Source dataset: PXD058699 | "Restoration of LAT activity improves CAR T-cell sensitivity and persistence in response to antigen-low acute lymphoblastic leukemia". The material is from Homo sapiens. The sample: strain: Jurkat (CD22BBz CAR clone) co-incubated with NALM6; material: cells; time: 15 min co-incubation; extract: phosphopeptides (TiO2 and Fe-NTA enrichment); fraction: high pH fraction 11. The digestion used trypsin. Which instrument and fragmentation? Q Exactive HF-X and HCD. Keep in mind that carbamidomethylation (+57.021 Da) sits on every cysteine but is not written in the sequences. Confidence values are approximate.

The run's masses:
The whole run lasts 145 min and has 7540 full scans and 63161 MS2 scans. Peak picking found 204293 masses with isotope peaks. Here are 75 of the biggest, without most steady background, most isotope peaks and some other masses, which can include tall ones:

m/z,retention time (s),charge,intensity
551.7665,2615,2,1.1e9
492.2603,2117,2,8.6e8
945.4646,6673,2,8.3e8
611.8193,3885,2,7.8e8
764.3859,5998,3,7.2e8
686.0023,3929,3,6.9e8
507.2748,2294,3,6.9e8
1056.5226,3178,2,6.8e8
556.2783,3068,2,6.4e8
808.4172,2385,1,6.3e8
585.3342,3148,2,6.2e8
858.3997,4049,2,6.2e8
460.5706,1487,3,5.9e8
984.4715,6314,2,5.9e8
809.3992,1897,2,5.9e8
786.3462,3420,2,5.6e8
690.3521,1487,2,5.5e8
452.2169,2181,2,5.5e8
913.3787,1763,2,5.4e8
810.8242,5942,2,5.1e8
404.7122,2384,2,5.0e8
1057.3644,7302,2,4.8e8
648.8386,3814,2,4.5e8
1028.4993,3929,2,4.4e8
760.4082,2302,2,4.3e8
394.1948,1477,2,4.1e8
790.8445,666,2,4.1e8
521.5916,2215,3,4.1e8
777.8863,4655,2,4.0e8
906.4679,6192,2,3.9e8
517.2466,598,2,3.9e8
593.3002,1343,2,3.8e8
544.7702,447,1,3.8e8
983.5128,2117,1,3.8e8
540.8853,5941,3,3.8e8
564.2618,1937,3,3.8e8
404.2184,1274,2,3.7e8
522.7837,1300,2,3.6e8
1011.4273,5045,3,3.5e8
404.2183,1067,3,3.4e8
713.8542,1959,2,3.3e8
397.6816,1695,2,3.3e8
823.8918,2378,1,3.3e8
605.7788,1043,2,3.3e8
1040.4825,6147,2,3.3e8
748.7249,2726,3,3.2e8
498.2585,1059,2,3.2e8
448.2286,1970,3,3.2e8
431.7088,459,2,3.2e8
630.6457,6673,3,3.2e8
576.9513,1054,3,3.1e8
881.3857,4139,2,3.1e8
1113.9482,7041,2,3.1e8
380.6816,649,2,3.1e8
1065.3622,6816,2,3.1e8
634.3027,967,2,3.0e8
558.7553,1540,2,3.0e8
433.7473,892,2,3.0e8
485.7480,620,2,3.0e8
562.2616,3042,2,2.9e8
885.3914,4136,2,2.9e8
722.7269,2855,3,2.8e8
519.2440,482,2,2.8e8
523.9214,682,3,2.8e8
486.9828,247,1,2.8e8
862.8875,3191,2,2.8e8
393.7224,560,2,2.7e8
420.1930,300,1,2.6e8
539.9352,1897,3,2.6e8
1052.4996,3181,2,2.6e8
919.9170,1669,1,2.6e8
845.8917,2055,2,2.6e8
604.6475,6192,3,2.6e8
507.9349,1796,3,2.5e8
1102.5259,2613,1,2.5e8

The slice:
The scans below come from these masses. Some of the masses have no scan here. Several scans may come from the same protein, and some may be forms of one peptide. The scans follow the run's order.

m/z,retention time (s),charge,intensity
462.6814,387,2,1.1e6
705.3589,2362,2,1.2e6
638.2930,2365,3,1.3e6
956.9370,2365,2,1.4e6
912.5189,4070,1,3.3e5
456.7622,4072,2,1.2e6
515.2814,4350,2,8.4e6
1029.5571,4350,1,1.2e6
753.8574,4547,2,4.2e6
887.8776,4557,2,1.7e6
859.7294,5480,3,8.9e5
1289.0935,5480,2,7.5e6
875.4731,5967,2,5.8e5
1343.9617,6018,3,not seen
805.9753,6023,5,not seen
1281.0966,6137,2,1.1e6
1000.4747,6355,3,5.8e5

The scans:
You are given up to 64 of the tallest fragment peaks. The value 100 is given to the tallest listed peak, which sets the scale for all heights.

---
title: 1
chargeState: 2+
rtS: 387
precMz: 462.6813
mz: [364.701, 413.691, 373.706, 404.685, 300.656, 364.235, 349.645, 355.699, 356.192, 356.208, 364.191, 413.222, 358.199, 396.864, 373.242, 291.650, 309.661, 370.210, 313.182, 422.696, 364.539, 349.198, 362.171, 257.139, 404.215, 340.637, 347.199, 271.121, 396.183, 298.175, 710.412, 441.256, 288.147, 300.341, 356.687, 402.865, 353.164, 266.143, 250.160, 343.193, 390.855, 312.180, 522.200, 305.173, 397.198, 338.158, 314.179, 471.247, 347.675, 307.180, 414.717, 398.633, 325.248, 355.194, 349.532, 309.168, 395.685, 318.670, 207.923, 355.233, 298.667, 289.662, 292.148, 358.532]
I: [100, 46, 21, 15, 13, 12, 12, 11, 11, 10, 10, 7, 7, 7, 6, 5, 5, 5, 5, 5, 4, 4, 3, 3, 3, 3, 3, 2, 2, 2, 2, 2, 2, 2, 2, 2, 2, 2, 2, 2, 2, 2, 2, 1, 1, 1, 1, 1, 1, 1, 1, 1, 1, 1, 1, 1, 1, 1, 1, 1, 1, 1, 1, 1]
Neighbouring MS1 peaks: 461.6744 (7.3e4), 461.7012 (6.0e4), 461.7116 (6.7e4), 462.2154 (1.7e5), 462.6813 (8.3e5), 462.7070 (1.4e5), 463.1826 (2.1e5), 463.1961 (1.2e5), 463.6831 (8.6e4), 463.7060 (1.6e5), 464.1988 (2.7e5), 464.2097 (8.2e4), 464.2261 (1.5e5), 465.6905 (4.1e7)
Marked peaks: -
Suggested sequence: unidentified

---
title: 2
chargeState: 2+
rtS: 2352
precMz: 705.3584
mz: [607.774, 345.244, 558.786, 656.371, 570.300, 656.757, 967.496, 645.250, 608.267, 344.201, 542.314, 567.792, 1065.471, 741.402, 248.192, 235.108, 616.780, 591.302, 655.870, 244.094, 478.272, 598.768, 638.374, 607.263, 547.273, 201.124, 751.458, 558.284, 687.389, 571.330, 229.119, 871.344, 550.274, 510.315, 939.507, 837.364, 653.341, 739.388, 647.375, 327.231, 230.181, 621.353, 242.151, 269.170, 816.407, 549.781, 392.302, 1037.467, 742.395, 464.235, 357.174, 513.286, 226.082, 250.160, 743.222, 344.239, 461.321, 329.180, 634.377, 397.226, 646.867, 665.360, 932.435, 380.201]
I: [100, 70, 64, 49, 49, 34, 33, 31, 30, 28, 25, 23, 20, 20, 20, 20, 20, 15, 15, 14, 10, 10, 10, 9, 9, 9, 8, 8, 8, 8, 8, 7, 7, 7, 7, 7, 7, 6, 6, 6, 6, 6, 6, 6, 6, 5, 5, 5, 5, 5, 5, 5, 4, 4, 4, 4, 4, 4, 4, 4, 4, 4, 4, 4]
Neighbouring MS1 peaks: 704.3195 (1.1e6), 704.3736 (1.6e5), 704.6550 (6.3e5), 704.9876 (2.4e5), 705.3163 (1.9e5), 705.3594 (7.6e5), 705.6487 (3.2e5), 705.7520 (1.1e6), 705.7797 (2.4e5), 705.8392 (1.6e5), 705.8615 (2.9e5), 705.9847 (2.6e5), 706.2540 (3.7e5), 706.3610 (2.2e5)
Marked peaks: 201.124 = a2+, 229.119 = b2+, 230.181 = y2-H2O+, 248.192 = y2+, 327.231 = y3-H2O+, 345.244 = y3+, 478.272 = b4+, 542.314 = y10-H3PO4++, 591.302 = y10++, 656.371 = precursor-H3PO4++, 741.402 = b7-H3PO4+, 967.496 = b9-H3PO4+, 1065.471 = b9+
Suggested sequence: IDSR[Label:13C(6)]PPS[Phospho]PEPPK[Label:2H(4)] (80%)

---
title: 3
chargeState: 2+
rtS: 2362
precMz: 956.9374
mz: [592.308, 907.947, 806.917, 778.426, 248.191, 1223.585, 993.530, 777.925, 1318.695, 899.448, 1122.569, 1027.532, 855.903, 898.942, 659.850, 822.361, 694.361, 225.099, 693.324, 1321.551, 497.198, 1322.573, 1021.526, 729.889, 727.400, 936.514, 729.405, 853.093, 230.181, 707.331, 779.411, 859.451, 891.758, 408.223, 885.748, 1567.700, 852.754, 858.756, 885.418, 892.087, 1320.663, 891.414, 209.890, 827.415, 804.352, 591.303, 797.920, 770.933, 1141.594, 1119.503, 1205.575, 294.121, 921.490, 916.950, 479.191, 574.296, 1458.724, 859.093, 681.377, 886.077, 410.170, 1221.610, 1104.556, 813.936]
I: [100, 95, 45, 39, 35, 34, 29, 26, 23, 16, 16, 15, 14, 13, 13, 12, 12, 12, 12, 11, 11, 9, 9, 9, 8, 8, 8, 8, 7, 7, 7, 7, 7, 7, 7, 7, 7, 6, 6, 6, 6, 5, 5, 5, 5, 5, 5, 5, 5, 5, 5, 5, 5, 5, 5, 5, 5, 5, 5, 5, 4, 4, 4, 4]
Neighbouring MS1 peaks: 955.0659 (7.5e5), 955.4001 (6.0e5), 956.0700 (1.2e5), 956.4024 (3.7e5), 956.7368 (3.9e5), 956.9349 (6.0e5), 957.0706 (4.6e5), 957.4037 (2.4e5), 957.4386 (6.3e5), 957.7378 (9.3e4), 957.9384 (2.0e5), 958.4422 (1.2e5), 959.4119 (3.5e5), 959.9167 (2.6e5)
Marked peaks: 230.181 = y2-H2O+, 248.191 = y2+, 408.223 = y3+, 410.170 = b5-H2O+, 497.198 = b6-H3PO4+, 574.296 = y5-H2O+, 592.308 = y5+, 659.850 = y12++, 693.324 = b8-H3PO4+, 694.361 = y13-H3PO4++, 707.331 = y6+, 729.889 = y14-H3PO4++, 806.917 = y16-H3PO4++, 822.361 = b9-H3PO4+, 855.903 = y16++, 907.947 = precursor-H3PO4++, 936.514 = y8+, 993.530 = y9+, 1104.556 = y10-H2O+, 1122.569 = y10+, 1223.585 = b13-H3PO4+, 1318.695 = y12+, 1321.551 = b13+, 1567.700 = b16-H3PO4+
Suggested sequence: SDGPAS[Phospho]PVEGPK[Label:2H(4)]DPSCPK[Label:2H(4)] (99%)

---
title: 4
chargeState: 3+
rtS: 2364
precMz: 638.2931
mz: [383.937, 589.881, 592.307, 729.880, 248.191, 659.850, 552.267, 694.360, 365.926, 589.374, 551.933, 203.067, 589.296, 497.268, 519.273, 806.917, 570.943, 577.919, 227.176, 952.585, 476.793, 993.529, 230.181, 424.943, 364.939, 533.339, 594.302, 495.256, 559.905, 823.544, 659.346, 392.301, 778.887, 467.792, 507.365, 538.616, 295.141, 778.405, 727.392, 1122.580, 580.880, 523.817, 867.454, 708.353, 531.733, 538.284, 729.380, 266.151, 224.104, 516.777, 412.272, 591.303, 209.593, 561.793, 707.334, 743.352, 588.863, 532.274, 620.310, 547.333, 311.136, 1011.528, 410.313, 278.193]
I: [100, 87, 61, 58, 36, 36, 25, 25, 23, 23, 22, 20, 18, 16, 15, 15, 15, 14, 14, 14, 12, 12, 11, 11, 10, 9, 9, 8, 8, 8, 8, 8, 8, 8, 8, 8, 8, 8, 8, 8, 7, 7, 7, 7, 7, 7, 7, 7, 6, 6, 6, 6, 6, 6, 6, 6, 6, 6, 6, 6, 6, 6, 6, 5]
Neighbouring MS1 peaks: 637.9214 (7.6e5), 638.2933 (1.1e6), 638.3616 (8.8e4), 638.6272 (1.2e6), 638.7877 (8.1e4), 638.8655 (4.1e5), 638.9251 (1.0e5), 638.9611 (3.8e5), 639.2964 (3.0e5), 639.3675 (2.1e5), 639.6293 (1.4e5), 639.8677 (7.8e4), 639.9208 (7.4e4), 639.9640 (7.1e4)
Same neutral mass as scan 3, at another charge and at about the same time. Recurring here: scan 3's y2+, y5+, y6+, y9+, y10+ and y12++.
Marked peaks: 203.067 = b2+, 230.181 = y2-H2O+, 248.191 = y2+, 495.256 = y4+, 497.268 = y9++, 551.933 = y15+++, 552.267 = y15+++ 13C, 561.793 = y10++, 570.943 = y16+++, 592.307 = y5+, 659.850 = y12++, 694.360 = y13-H3PO4++, 707.334 = y6+, 729.880 = y14-H3PO4++, 743.352 = y13++, 778.405 = y15-H3PO4++, 806.917 = y16-H3PO4++, 993.529 = y9+, 1122.580 = y10+
Suggested sequence: SDGPAS[Phospho]PVEGPK[Label:2H(4)]DPSCPK[Label:2H(4)] (99%)

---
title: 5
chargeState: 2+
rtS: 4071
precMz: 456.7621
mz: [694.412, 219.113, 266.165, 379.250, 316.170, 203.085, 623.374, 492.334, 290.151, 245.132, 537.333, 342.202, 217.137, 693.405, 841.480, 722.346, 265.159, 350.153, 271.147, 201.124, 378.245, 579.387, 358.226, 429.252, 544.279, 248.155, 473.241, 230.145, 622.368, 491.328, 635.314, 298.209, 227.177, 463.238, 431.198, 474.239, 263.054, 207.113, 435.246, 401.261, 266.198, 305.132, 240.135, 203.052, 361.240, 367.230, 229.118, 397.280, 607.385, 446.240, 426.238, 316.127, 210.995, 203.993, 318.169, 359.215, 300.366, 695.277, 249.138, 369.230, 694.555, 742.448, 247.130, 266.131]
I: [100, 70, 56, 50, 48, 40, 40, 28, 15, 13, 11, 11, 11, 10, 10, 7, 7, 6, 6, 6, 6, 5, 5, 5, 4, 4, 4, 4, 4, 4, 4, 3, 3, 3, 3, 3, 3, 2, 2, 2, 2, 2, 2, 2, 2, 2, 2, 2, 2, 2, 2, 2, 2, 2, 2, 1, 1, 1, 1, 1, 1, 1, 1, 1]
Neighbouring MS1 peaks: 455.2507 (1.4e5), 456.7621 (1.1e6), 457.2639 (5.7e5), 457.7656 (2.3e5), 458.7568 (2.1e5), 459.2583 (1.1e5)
Marked peaks: 201.124 = internal ID-CO, 203.085 = internal AM, 217.137 = internal MI-CO, 219.113 = b2+, 227.177 = internal II, 229.118 = internal ID, 245.132 = internal MI, 248.155 = y2-H2O+, 249.138 = y2-NH3+, 266.165 = y2+, 290.151 = b3+, 316.170 = internal AMI, 342.202 = internal IID, 350.153 = internal FAM, 361.240 = y3-H2O+, 379.250 = y3+, 429.252 = internal AMII, 463.238 = internal FAMI, 473.241 = internal MIID, 492.334 = y4+, 623.374 = y5+, 694.412 = y6+, 841.480 = y7+
Suggested sequence: AFAMIIDK[Label:2H(4)] (99%)

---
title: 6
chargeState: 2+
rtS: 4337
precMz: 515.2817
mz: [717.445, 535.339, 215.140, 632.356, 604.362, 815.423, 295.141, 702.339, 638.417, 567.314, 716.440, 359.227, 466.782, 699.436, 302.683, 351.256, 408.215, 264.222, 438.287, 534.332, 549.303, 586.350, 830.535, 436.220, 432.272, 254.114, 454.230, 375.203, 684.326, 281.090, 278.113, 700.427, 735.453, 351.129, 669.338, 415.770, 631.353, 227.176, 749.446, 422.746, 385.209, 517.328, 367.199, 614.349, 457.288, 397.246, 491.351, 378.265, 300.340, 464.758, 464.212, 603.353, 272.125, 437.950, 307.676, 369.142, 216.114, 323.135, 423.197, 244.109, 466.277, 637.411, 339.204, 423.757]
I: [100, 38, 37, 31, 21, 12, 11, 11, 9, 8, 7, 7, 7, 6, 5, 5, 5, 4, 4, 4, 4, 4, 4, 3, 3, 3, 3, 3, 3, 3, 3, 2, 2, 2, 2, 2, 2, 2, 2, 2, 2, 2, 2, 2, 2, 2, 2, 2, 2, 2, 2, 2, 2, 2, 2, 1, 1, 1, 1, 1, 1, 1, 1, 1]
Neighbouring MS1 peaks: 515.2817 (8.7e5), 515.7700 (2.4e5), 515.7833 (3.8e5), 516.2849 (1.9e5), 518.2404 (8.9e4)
Marked peaks: 215.140 = b2+, 227.176 = internal LL, 254.114 = internal PSS-H2O, 264.222 = y2+, 272.125 = internal PSS, 281.090 = internal LS[Phospho], 302.683 = y6-H3PO4++, 351.256 = y3+, 359.227 = y7-H3PO4++, 385.209 = internal PSSI, 397.246 = b4-H3PO4+, 408.215 = y7++, 415.770 = y8-H3PO4++, 438.287 = y4+, 464.758 = y8++, 517.328 = y5-H2O+, 535.339 = y5+, 604.362 = y6-H3PO4+, 684.326 = y6-H2O+, 702.339 = y6+, 717.445 = y7-H3PO4+, 815.423 = y7+, 830.535 = y8-H3PO4+
Suggested sequence: TLLS[Phospho]PSSIK[Label:2H(4)] (99%)

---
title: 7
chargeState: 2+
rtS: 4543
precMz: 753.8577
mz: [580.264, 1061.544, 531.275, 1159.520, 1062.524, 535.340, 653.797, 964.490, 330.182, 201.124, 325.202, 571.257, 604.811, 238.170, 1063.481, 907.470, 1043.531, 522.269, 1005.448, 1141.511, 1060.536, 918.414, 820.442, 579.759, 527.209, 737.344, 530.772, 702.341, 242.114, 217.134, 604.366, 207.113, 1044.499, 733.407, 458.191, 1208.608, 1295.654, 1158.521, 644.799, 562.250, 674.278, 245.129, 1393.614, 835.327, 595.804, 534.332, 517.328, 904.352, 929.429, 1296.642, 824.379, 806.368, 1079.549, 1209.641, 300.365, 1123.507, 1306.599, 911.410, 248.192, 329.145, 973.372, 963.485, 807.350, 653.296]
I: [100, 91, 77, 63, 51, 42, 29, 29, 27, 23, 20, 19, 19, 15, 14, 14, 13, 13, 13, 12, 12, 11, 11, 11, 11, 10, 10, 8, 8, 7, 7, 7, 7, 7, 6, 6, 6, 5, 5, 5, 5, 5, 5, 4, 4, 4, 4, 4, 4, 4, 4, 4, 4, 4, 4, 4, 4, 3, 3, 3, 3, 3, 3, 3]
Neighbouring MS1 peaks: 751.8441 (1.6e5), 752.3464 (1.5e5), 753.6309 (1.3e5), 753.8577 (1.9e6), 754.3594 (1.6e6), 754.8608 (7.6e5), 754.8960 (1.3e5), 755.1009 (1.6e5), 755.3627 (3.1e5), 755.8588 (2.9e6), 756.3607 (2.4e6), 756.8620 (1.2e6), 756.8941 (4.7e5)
Marked peaks: 201.124 = b2+, 217.134 = internal FP-CO, 238.170 = y2+, 242.114 = internal PGS, 245.129 = internal FP, 325.202 = y3+, 329.145 = internal PGSS, 330.182 = b3-H2O+, 458.191 = internal PGSSE, 517.328 = y5-H2O+, 531.275 = y11-H3PO4++, 535.340 = y5+, 571.257 = y11-H2O++, 580.264 = y11++, 604.366 = y6-H3PO4+, 604.811 = y12-H3PO4++, 644.799 = y12-H2O++, 653.797 = y12++, 702.341 = y6+, 733.407 = y7-H3PO4+, 820.442 = y8-H3PO4+, 907.470 = y9-H3PO4+, 918.414 = y8+, 964.490 = y10-H3PO4+, 1005.448 = y9+, 1061.544 = y11-H3PO4+, 1141.511 = y11-H2O+, 1159.520 = y11+, 1208.608 = y12-H3PO4+, 1295.654 = y13-H3PO4+, 1306.599 = y12+, 1393.614 = y13+
Suggested sequence: ISFPGSSES[Phospho]PLSSK[Label:2H(4)] (99%)

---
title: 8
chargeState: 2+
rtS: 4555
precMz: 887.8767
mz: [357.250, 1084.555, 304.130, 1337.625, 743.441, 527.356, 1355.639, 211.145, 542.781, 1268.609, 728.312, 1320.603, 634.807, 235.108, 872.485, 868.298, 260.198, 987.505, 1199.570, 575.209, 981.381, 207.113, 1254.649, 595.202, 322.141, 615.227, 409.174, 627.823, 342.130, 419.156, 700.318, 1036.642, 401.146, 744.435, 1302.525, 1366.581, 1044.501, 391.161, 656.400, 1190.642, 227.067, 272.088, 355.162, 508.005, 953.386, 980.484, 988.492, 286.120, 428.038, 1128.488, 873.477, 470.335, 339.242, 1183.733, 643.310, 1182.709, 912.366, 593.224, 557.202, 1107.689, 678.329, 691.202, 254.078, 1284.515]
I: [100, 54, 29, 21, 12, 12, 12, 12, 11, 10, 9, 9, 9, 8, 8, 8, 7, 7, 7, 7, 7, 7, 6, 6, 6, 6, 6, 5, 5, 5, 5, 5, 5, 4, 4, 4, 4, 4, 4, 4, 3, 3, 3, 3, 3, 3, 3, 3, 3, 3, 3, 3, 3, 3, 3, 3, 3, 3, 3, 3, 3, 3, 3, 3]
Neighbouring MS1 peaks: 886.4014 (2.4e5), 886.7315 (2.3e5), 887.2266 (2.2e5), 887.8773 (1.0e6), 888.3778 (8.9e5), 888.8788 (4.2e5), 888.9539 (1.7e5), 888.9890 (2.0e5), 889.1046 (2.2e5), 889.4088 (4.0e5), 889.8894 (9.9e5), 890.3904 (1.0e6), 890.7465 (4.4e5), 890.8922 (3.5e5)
Marked peaks: 207.113 = internal SF-CO, 211.145 = internal IP, 235.108 = internal SF, 260.198 = y2+, 304.130 = b3-H2O+, 322.141 = b3+, 339.242 = y3-H2O+, 342.130 = internal PDE, 357.250 = y3+, 391.161 = b4-H2O+, 409.174 = b4+, 470.335 = y4+, 527.356 = y5+, 542.781 = y10++, 593.224 = b6-H3PO4+, 615.227 = internal PDESEG, 634.807 = y12-H3PO4++, 656.400 = y6+, 691.202 = b6+, 987.505 = y9+, 1084.555 = y10+, 1268.609 = y12-H3PO4+, 1355.639 = y13-H3PO4+, 1366.581 = y12+
Suggested sequence: SSFSS[Phospho]DPDESEGIPLK (99%)

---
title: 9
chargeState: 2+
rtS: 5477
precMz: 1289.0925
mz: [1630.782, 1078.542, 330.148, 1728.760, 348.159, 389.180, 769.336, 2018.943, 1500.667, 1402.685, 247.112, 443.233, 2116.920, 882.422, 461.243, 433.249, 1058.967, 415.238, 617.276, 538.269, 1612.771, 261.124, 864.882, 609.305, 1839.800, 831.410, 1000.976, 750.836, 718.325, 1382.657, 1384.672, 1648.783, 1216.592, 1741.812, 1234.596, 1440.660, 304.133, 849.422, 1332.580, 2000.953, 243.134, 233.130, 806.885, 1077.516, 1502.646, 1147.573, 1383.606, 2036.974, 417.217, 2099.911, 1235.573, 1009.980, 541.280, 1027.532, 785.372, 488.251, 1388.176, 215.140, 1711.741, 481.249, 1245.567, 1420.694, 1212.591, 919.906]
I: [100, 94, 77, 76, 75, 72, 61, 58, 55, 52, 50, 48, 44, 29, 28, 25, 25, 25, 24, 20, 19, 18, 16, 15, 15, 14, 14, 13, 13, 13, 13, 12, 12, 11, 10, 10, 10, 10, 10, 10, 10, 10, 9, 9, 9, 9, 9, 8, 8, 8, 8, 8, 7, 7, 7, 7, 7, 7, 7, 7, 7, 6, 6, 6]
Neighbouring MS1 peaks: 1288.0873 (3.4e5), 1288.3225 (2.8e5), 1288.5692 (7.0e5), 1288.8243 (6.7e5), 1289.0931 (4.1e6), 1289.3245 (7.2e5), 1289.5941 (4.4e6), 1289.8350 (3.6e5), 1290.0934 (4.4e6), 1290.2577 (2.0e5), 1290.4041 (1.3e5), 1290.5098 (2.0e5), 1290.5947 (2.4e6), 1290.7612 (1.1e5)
Marked peaks: 215.140 = internal TI, 233.130 = internal PY-CO, 247.112 = b2+, 261.124 = internal PY, 330.148 = b3-H2O+, 348.159 = b3+, 389.180 = internal PYQ, 433.249 = a4+, 443.233 = b4-H2O+, 461.243 = b4+, 481.249 = y4+, 538.269 = y5+, 541.280 = internal PVICA, 609.305 = y6+, 617.276 = internal PYQPM, 750.836 = y14++, 769.336 = y7+, 831.410 = b7-H2O+, 849.422 = b7+, 864.882 = y16++, 882.422 = y8+, 919.906 = y17-H2O++, 1009.980 = y19-H3PO4++, 1058.967 = y19++, 1077.516 = b9+, 1078.542 = y10+, 1147.573 = y11-H3PO4+, 1234.596 = y12-H3PO4+, 1332.580 = y12+, 1402.685 = y14-H3PO4+, 1500.667 = y14+, 1630.782 = y16-H3PO4+, 1711.741 = y16-NH3+, 1728.760 = y16+, 1839.800 = y17-NH3+, 2018.943 = y19-H3PO4+, 2099.911 = y19-NH3+, 2116.920 = y19+
Suggested sequence: VM[Oxidation]TIPYQPMPASS[Phospho]PVICAGGQDR[Label:13C(6)] (95%); or VM[Oxidation]TIPYQPMPAS[Phospho]SPVICAGGQDR[Label:13C(6)] (5%)
These differ only in where the modification sits.

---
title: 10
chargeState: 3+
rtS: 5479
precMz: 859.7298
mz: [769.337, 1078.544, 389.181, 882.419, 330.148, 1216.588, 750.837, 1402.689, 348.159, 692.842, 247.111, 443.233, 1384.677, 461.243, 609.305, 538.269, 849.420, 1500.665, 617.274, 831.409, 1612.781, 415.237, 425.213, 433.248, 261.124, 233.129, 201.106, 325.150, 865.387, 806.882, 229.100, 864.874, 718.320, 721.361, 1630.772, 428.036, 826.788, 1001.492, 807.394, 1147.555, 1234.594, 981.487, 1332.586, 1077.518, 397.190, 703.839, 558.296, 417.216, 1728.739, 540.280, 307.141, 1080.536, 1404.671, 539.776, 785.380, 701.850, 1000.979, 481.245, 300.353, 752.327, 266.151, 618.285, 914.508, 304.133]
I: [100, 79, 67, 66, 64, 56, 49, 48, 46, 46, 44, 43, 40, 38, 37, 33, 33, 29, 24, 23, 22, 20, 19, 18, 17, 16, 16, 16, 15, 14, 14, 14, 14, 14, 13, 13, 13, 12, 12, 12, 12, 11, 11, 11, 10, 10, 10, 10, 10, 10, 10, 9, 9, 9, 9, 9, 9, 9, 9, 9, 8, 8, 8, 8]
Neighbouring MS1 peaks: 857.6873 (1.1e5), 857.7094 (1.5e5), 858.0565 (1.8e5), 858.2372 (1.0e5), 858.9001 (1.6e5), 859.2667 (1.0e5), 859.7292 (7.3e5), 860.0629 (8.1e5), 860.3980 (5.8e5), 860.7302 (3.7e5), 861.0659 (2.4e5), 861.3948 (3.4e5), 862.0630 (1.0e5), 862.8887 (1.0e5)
Same neutral mass as scan 9, in a different charge state and at about the same time. The peaks in common include scan 9's y6+, y7+, y8+, y10+, y12+, y14+, y14++ and y16++.
Marked peaks: 229.100 = b2-H2O+, 247.111 = b2+, 261.124 = y5-NH3++, 330.148 = b3-H2O+, 348.159 = b3+, 389.181 = internal PYQ, 397.190 = internal PMPA, 433.248 = a4+, 443.233 = b4-H2O+, 461.243 = b4+, 481.245 = y4+, 538.269 = y5+, 539.776 = y10++, 540.280 = b5-H2O+, 558.296 = b5+, 609.305 = y6+, 617.274 = internal PYQPM, 701.850 = y14-H3PO4++, 721.361 = b6+, 750.837 = y14++, 769.337 = y7+, 831.409 = b7-H2O+, 849.420 = b7+, 864.874 = y16++, 865.387 = y8-NH3+, 882.419 = y8+, 981.487 = y9+, 1077.518 = b9+, 1078.544 = y10+, 1147.555 = y11-H3PO4+, 1234.594 = y12-H3PO4+, 1332.586 = y12+, 1402.689 = y14-H3PO4+, 1500.665 = y14+, 1630.772 = y16-H3PO4+
Suggested sequence: VM[Oxidation]TIPYQPMPASS[Phospho]PVICAGGQDR[Label:13C(6)] (85%); or VM[Oxidation]TIPYQPMPAS[Phospho]SPVICAGGQDR[Label:13C(6)] (15%)
These differ only in where the modification sits.

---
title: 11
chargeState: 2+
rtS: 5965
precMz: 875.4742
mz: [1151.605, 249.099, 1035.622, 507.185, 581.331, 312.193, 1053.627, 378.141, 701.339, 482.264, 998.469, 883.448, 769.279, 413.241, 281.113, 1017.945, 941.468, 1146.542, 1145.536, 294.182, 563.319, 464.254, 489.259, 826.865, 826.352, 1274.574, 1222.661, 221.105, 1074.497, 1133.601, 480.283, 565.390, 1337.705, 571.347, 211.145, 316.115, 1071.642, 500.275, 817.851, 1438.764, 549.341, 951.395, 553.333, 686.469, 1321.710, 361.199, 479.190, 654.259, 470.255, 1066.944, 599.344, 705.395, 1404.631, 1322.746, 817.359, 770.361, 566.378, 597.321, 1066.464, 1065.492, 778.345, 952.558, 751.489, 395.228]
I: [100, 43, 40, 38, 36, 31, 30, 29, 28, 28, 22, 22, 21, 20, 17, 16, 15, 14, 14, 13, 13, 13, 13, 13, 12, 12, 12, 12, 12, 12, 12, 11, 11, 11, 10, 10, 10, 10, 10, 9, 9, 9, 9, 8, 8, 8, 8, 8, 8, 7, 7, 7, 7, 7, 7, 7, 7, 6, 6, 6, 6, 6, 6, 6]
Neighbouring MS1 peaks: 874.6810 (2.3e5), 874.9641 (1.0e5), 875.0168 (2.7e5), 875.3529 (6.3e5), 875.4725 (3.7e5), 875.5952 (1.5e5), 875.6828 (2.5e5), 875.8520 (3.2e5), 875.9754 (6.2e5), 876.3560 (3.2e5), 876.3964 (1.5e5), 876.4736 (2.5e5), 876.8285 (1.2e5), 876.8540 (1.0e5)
Marked peaks: 294.182 = b3-H2O+, 312.193 = b3+, 395.228 = b4-H2O+, 413.241 = b4+, 482.264 = b5-H2O+, 500.275 = b5+, 549.341 = internal PLGPLA, 571.347 = a6+, 581.331 = b6-H2O+, 599.344 = b6+, 770.361 = y7-NH3+, 941.468 = y9+, 1053.627 = y11-H3PO4+, 1133.601 = y11-H2O+, 1151.605 = y11+, 1337.705 = y13+, 1438.764 = y14+
Suggested sequence: TPITSVPLGPLASS[Phospho]PTK[Label:2H(4)] (35%); or TPITSVPLGPLASSPT[Phospho]K[Label:2H(4)] (25%); or TPITSVPLGPLAS[Phospho]SPTK[Label:2H(4)] (20%)
These differ only in where the modification sits.

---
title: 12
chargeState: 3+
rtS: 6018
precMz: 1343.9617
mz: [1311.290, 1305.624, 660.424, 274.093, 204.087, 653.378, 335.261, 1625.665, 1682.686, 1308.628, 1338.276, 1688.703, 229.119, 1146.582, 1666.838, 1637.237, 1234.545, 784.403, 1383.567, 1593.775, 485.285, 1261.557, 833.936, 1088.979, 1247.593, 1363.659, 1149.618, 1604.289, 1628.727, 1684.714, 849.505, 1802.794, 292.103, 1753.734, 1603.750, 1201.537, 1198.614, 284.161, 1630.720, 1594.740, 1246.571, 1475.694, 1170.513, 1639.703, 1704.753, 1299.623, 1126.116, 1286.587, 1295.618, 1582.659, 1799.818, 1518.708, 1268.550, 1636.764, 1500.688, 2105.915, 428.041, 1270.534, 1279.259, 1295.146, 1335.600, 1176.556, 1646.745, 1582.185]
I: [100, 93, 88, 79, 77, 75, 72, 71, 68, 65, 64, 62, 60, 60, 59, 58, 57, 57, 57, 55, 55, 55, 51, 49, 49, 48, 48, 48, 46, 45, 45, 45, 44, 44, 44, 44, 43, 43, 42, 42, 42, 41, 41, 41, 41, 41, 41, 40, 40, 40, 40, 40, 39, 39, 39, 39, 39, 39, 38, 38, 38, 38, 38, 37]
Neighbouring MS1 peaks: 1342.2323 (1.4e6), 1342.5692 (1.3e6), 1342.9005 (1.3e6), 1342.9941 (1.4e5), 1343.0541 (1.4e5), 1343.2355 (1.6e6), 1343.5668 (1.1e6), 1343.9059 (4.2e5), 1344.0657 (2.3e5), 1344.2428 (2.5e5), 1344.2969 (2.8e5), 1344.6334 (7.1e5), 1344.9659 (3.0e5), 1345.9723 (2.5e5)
Marked peaks: 335.261 = y3+, 660.424 = y6+, 1311.290 = precursor-H3PO4+++, 1338.276 = precursor-NH3+++, 1625.665 = b15+, 1636.764 = b31-H3PO4++, 1682.686 = b16+
Suggested sequence: CSDAAGYPHATHDLEGPPLDAYSIQGQHTIS[Phospho]PLDLAK[Label:2H(4)] (35%)

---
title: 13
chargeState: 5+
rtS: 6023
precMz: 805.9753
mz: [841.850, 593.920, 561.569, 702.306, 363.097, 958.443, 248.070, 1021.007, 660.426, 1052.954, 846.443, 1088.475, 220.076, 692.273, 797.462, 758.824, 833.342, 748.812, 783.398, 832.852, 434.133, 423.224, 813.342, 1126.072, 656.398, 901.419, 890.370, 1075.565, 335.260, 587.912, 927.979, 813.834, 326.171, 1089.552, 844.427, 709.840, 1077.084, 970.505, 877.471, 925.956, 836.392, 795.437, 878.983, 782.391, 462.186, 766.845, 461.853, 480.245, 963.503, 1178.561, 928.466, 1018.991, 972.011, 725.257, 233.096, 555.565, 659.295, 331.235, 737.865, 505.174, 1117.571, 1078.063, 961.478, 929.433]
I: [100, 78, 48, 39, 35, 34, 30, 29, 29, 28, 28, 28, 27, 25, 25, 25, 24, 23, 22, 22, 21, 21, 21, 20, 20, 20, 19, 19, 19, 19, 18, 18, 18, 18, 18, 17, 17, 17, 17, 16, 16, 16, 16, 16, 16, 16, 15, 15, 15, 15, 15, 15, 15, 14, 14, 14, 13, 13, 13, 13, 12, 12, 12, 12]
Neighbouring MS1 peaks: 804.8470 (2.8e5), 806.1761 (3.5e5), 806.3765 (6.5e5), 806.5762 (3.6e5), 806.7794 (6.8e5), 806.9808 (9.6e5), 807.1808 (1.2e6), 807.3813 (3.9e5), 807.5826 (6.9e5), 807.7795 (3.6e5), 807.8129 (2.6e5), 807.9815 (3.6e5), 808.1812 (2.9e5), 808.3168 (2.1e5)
Marked peaks: 220.076 = a2+, 248.070 = b2+, 326.171 = internal PLD, 331.235 = y3+, 363.097 = b3+, 423.224 = internal PPLD, 434.133 = b4+, 461.853 = b13+++, 462.186 = b13+++ 13C, 505.174 = b5+, 561.569 = b16+++, 593.920 = b17+++, 656.398 = y6+, 659.295 = internal PHATHD, 692.273 = b13++, 702.306 = b20+++, 725.257 = b7+, 748.812 = b14++, 795.437 = y15-H3PO4++, 813.342 = b15++, 832.852 = b16-H2O++, 841.850 = b16++, 844.427 = y15++, 890.370 = b17++, 925.956 = y16++, 961.478 = y17++, 1018.991 = y18++, 1052.954 = b20++, 1088.475 = b21++
Suggested sequence: CSDAAGYPHATHDLEGPPLDAYSIQGQHTIS[Phospho]PLDLAK (80%); or CSDAAGYPHATHDLEGPPLDAYSIQGQHT[Phospho]ISPLDLAK (5%)
These differ only in where the modification sits.

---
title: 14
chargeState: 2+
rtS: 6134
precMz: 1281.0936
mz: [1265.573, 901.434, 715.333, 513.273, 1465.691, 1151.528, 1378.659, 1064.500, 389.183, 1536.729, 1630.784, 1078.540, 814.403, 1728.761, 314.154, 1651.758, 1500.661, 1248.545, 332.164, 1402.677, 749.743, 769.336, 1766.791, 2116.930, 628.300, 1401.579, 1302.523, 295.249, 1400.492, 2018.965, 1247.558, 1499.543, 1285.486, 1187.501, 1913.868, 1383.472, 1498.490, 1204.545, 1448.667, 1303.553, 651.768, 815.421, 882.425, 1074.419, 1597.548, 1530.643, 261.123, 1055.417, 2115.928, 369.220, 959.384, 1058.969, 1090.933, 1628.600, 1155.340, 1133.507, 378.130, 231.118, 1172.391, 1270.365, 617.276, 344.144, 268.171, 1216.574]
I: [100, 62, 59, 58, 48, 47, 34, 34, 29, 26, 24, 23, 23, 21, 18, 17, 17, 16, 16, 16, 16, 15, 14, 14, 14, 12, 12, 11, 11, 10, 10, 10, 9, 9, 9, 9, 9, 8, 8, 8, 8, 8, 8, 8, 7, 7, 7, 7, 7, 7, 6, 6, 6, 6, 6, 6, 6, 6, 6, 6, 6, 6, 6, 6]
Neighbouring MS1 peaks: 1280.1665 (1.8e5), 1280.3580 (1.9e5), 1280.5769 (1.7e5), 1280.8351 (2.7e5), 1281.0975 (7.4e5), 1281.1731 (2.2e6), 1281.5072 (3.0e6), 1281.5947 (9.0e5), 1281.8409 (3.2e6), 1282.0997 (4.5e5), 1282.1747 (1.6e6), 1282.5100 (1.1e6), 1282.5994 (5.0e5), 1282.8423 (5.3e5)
Relative to scan 10, this peptide measures about 15.99 Da lighter. The peaks in common include scan 10's y7+, y8+, y10+ and y14+. Shifted by that mass: scan 10's b2+ to 231.118, b3+ to 332.164.
Marked peaks: 231.118 = b2+, 314.154 = b3-H2O+, 332.164 = b3+, 769.336 = y7+, 882.425 = y8+, 1058.969 = y19++, 1078.540 = y10+, 1402.677 = y14-H3PO4+, 1500.661 = y14+, 1630.784 = y16-H3PO4+, 1728.761 = y16+, 2018.965 = y19-H3PO4+, 2116.930 = y19+
Suggested sequence: VMTIPYQPMPASS[Phospho]PVICAGGQDR[Label:13C(6)] (75%); or VMTIPYQPMPAS[Phospho]SPVICAGGQDR[Label:13C(6)] (10%)
These differ only in where the modification sits.

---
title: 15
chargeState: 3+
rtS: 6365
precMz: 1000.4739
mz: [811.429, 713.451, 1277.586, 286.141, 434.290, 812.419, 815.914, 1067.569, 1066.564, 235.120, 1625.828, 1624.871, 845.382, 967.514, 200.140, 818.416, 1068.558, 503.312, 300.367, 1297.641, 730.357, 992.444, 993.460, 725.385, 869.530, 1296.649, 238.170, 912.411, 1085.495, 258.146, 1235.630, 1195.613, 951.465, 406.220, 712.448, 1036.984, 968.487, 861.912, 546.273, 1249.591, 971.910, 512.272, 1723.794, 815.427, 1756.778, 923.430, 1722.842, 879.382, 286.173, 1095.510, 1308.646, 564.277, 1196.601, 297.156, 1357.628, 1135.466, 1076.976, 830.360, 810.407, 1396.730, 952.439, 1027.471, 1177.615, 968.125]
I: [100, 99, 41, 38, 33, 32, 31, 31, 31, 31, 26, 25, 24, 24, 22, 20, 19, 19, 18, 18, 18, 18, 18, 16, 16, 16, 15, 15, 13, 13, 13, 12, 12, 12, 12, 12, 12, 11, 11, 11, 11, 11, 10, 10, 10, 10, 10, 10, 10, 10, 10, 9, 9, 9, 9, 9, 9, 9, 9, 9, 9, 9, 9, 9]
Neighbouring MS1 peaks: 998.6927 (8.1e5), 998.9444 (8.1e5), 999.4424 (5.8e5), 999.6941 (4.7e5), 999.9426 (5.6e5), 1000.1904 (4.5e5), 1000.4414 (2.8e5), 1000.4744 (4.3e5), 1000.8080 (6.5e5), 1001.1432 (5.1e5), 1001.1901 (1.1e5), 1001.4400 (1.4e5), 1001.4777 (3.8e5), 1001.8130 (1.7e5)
Marked peaks: 238.170 = y2+, 258.146 = a3+, 286.141 = b3+, 406.220 = y7++, 434.290 = y4+, 503.312 = y5-H3PO4+, 713.451 = y7-H3PO4+, 811.429 = y7+, 861.912 = y17++, 869.530 = y9-H3PO4+, 967.514 = y9+, 1095.510 = y21-NH3++, 1177.615 = y24-H3PO4++, 1249.591 = y12-H2O+, 1277.586 = b12+, 1308.646 = y26-H3PO4++, 1357.628 = y26++, 1624.871 = y17-H3PO4+, 1722.842 = y17+
Suggested sequence: GDIFDGTSFSHLPPSSSDGQGVPLS[Phospho]PVSK[Label:2H(4)] (90%)

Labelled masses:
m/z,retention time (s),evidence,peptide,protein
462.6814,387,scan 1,unassigned,-
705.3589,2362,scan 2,IDSR[Label:13C(6)]PPS[Phospho]PEPPK[Label:2H(4)] (uncertain),"ZFHX3, if the peptide is right"
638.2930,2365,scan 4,SDGPAS[Phospho]PVEGPK[Label:2H(4)]DPSCPK[Label:2H(4)],ZFHX3
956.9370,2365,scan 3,SDGPAS[Phospho]PVEGPK[Label:2H(4)]DPSCPK[Label:2H(4)],ZFHX3
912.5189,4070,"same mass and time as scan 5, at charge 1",AFAMIIDK[Label:2H(4)],PCBP1 (or a close relative)
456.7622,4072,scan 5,AFAMIIDK[Label:2H(4)],PCBP1 (or a close relative)
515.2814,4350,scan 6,TLLS[Phospho]PSSIK[Label:2H(4)],ZFHX3
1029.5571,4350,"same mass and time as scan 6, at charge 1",TLLS[Phospho]PSSIK[Label:2H(4)],ZFHX3
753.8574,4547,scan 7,ISFPGSSES[Phospho]PLSSK[Label:2H(4)],ZFHX3
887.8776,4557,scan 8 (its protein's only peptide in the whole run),SSFSS[Phospho]DPDESEGIPLK,MKI67 (rests on one peptide)
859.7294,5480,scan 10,VM[Oxidation]TIPYQPMPASS[Phospho]PVICAGGQDR[Label:13C(6)] (site uncertain),PCBP1
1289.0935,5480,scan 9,VM[Oxidation]TIPYQPMPASS[Phospho]PVICAGGQDR[Label:13C(6)] (site uncertain),PCBP1
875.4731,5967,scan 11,TPITSVPLGPLASS[Phospho]PTK[Label:2H(4)] (only a guess),"ZFHX3, if the peptide is right"
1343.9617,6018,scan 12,CSDAAGYPHATHDLEGPPLDAYSIQGQHTIS[Phospho]PLDLAK[Label:2H(4)] (only a guess),"PCBP1, if the peptide is right"
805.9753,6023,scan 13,CSDAAGYPHATHDLEGPPLDAYSIQGQHTIS[Phospho]PLDLAK (site uncertain),PCBP1
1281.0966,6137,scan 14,VMTIPYQPMPASS[Phospho]PVICAGGQDR[Label:13C(6)] (site uncertain),PCBP1
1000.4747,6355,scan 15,GDIFDGTSFSHLPPSSSDGQGVPLS[Phospho]PVSK[Label:2H(4)],ZFHX3

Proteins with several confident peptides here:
- Scans 3, 4, 6, 7 and 15: 4 peptides of Zinc finger homeobox protein 3 (ZFHX3, Q15911). These scans cover residues 1196-1209, 2762-2790, 2798-2806 and 3672-3689 of its 3703 residues. Scans 2 and 11 may belong here too.
- Scans 5, 9, 10, 13 and 14: 3 peptides of Poly(rC)-binding protein 1 (PCBP1, Q15365). These scans cover residues 71-78 and 178-237 of its 356 residues. 1 of the peptides could also come from a close relative. Scan 12 may belong here too.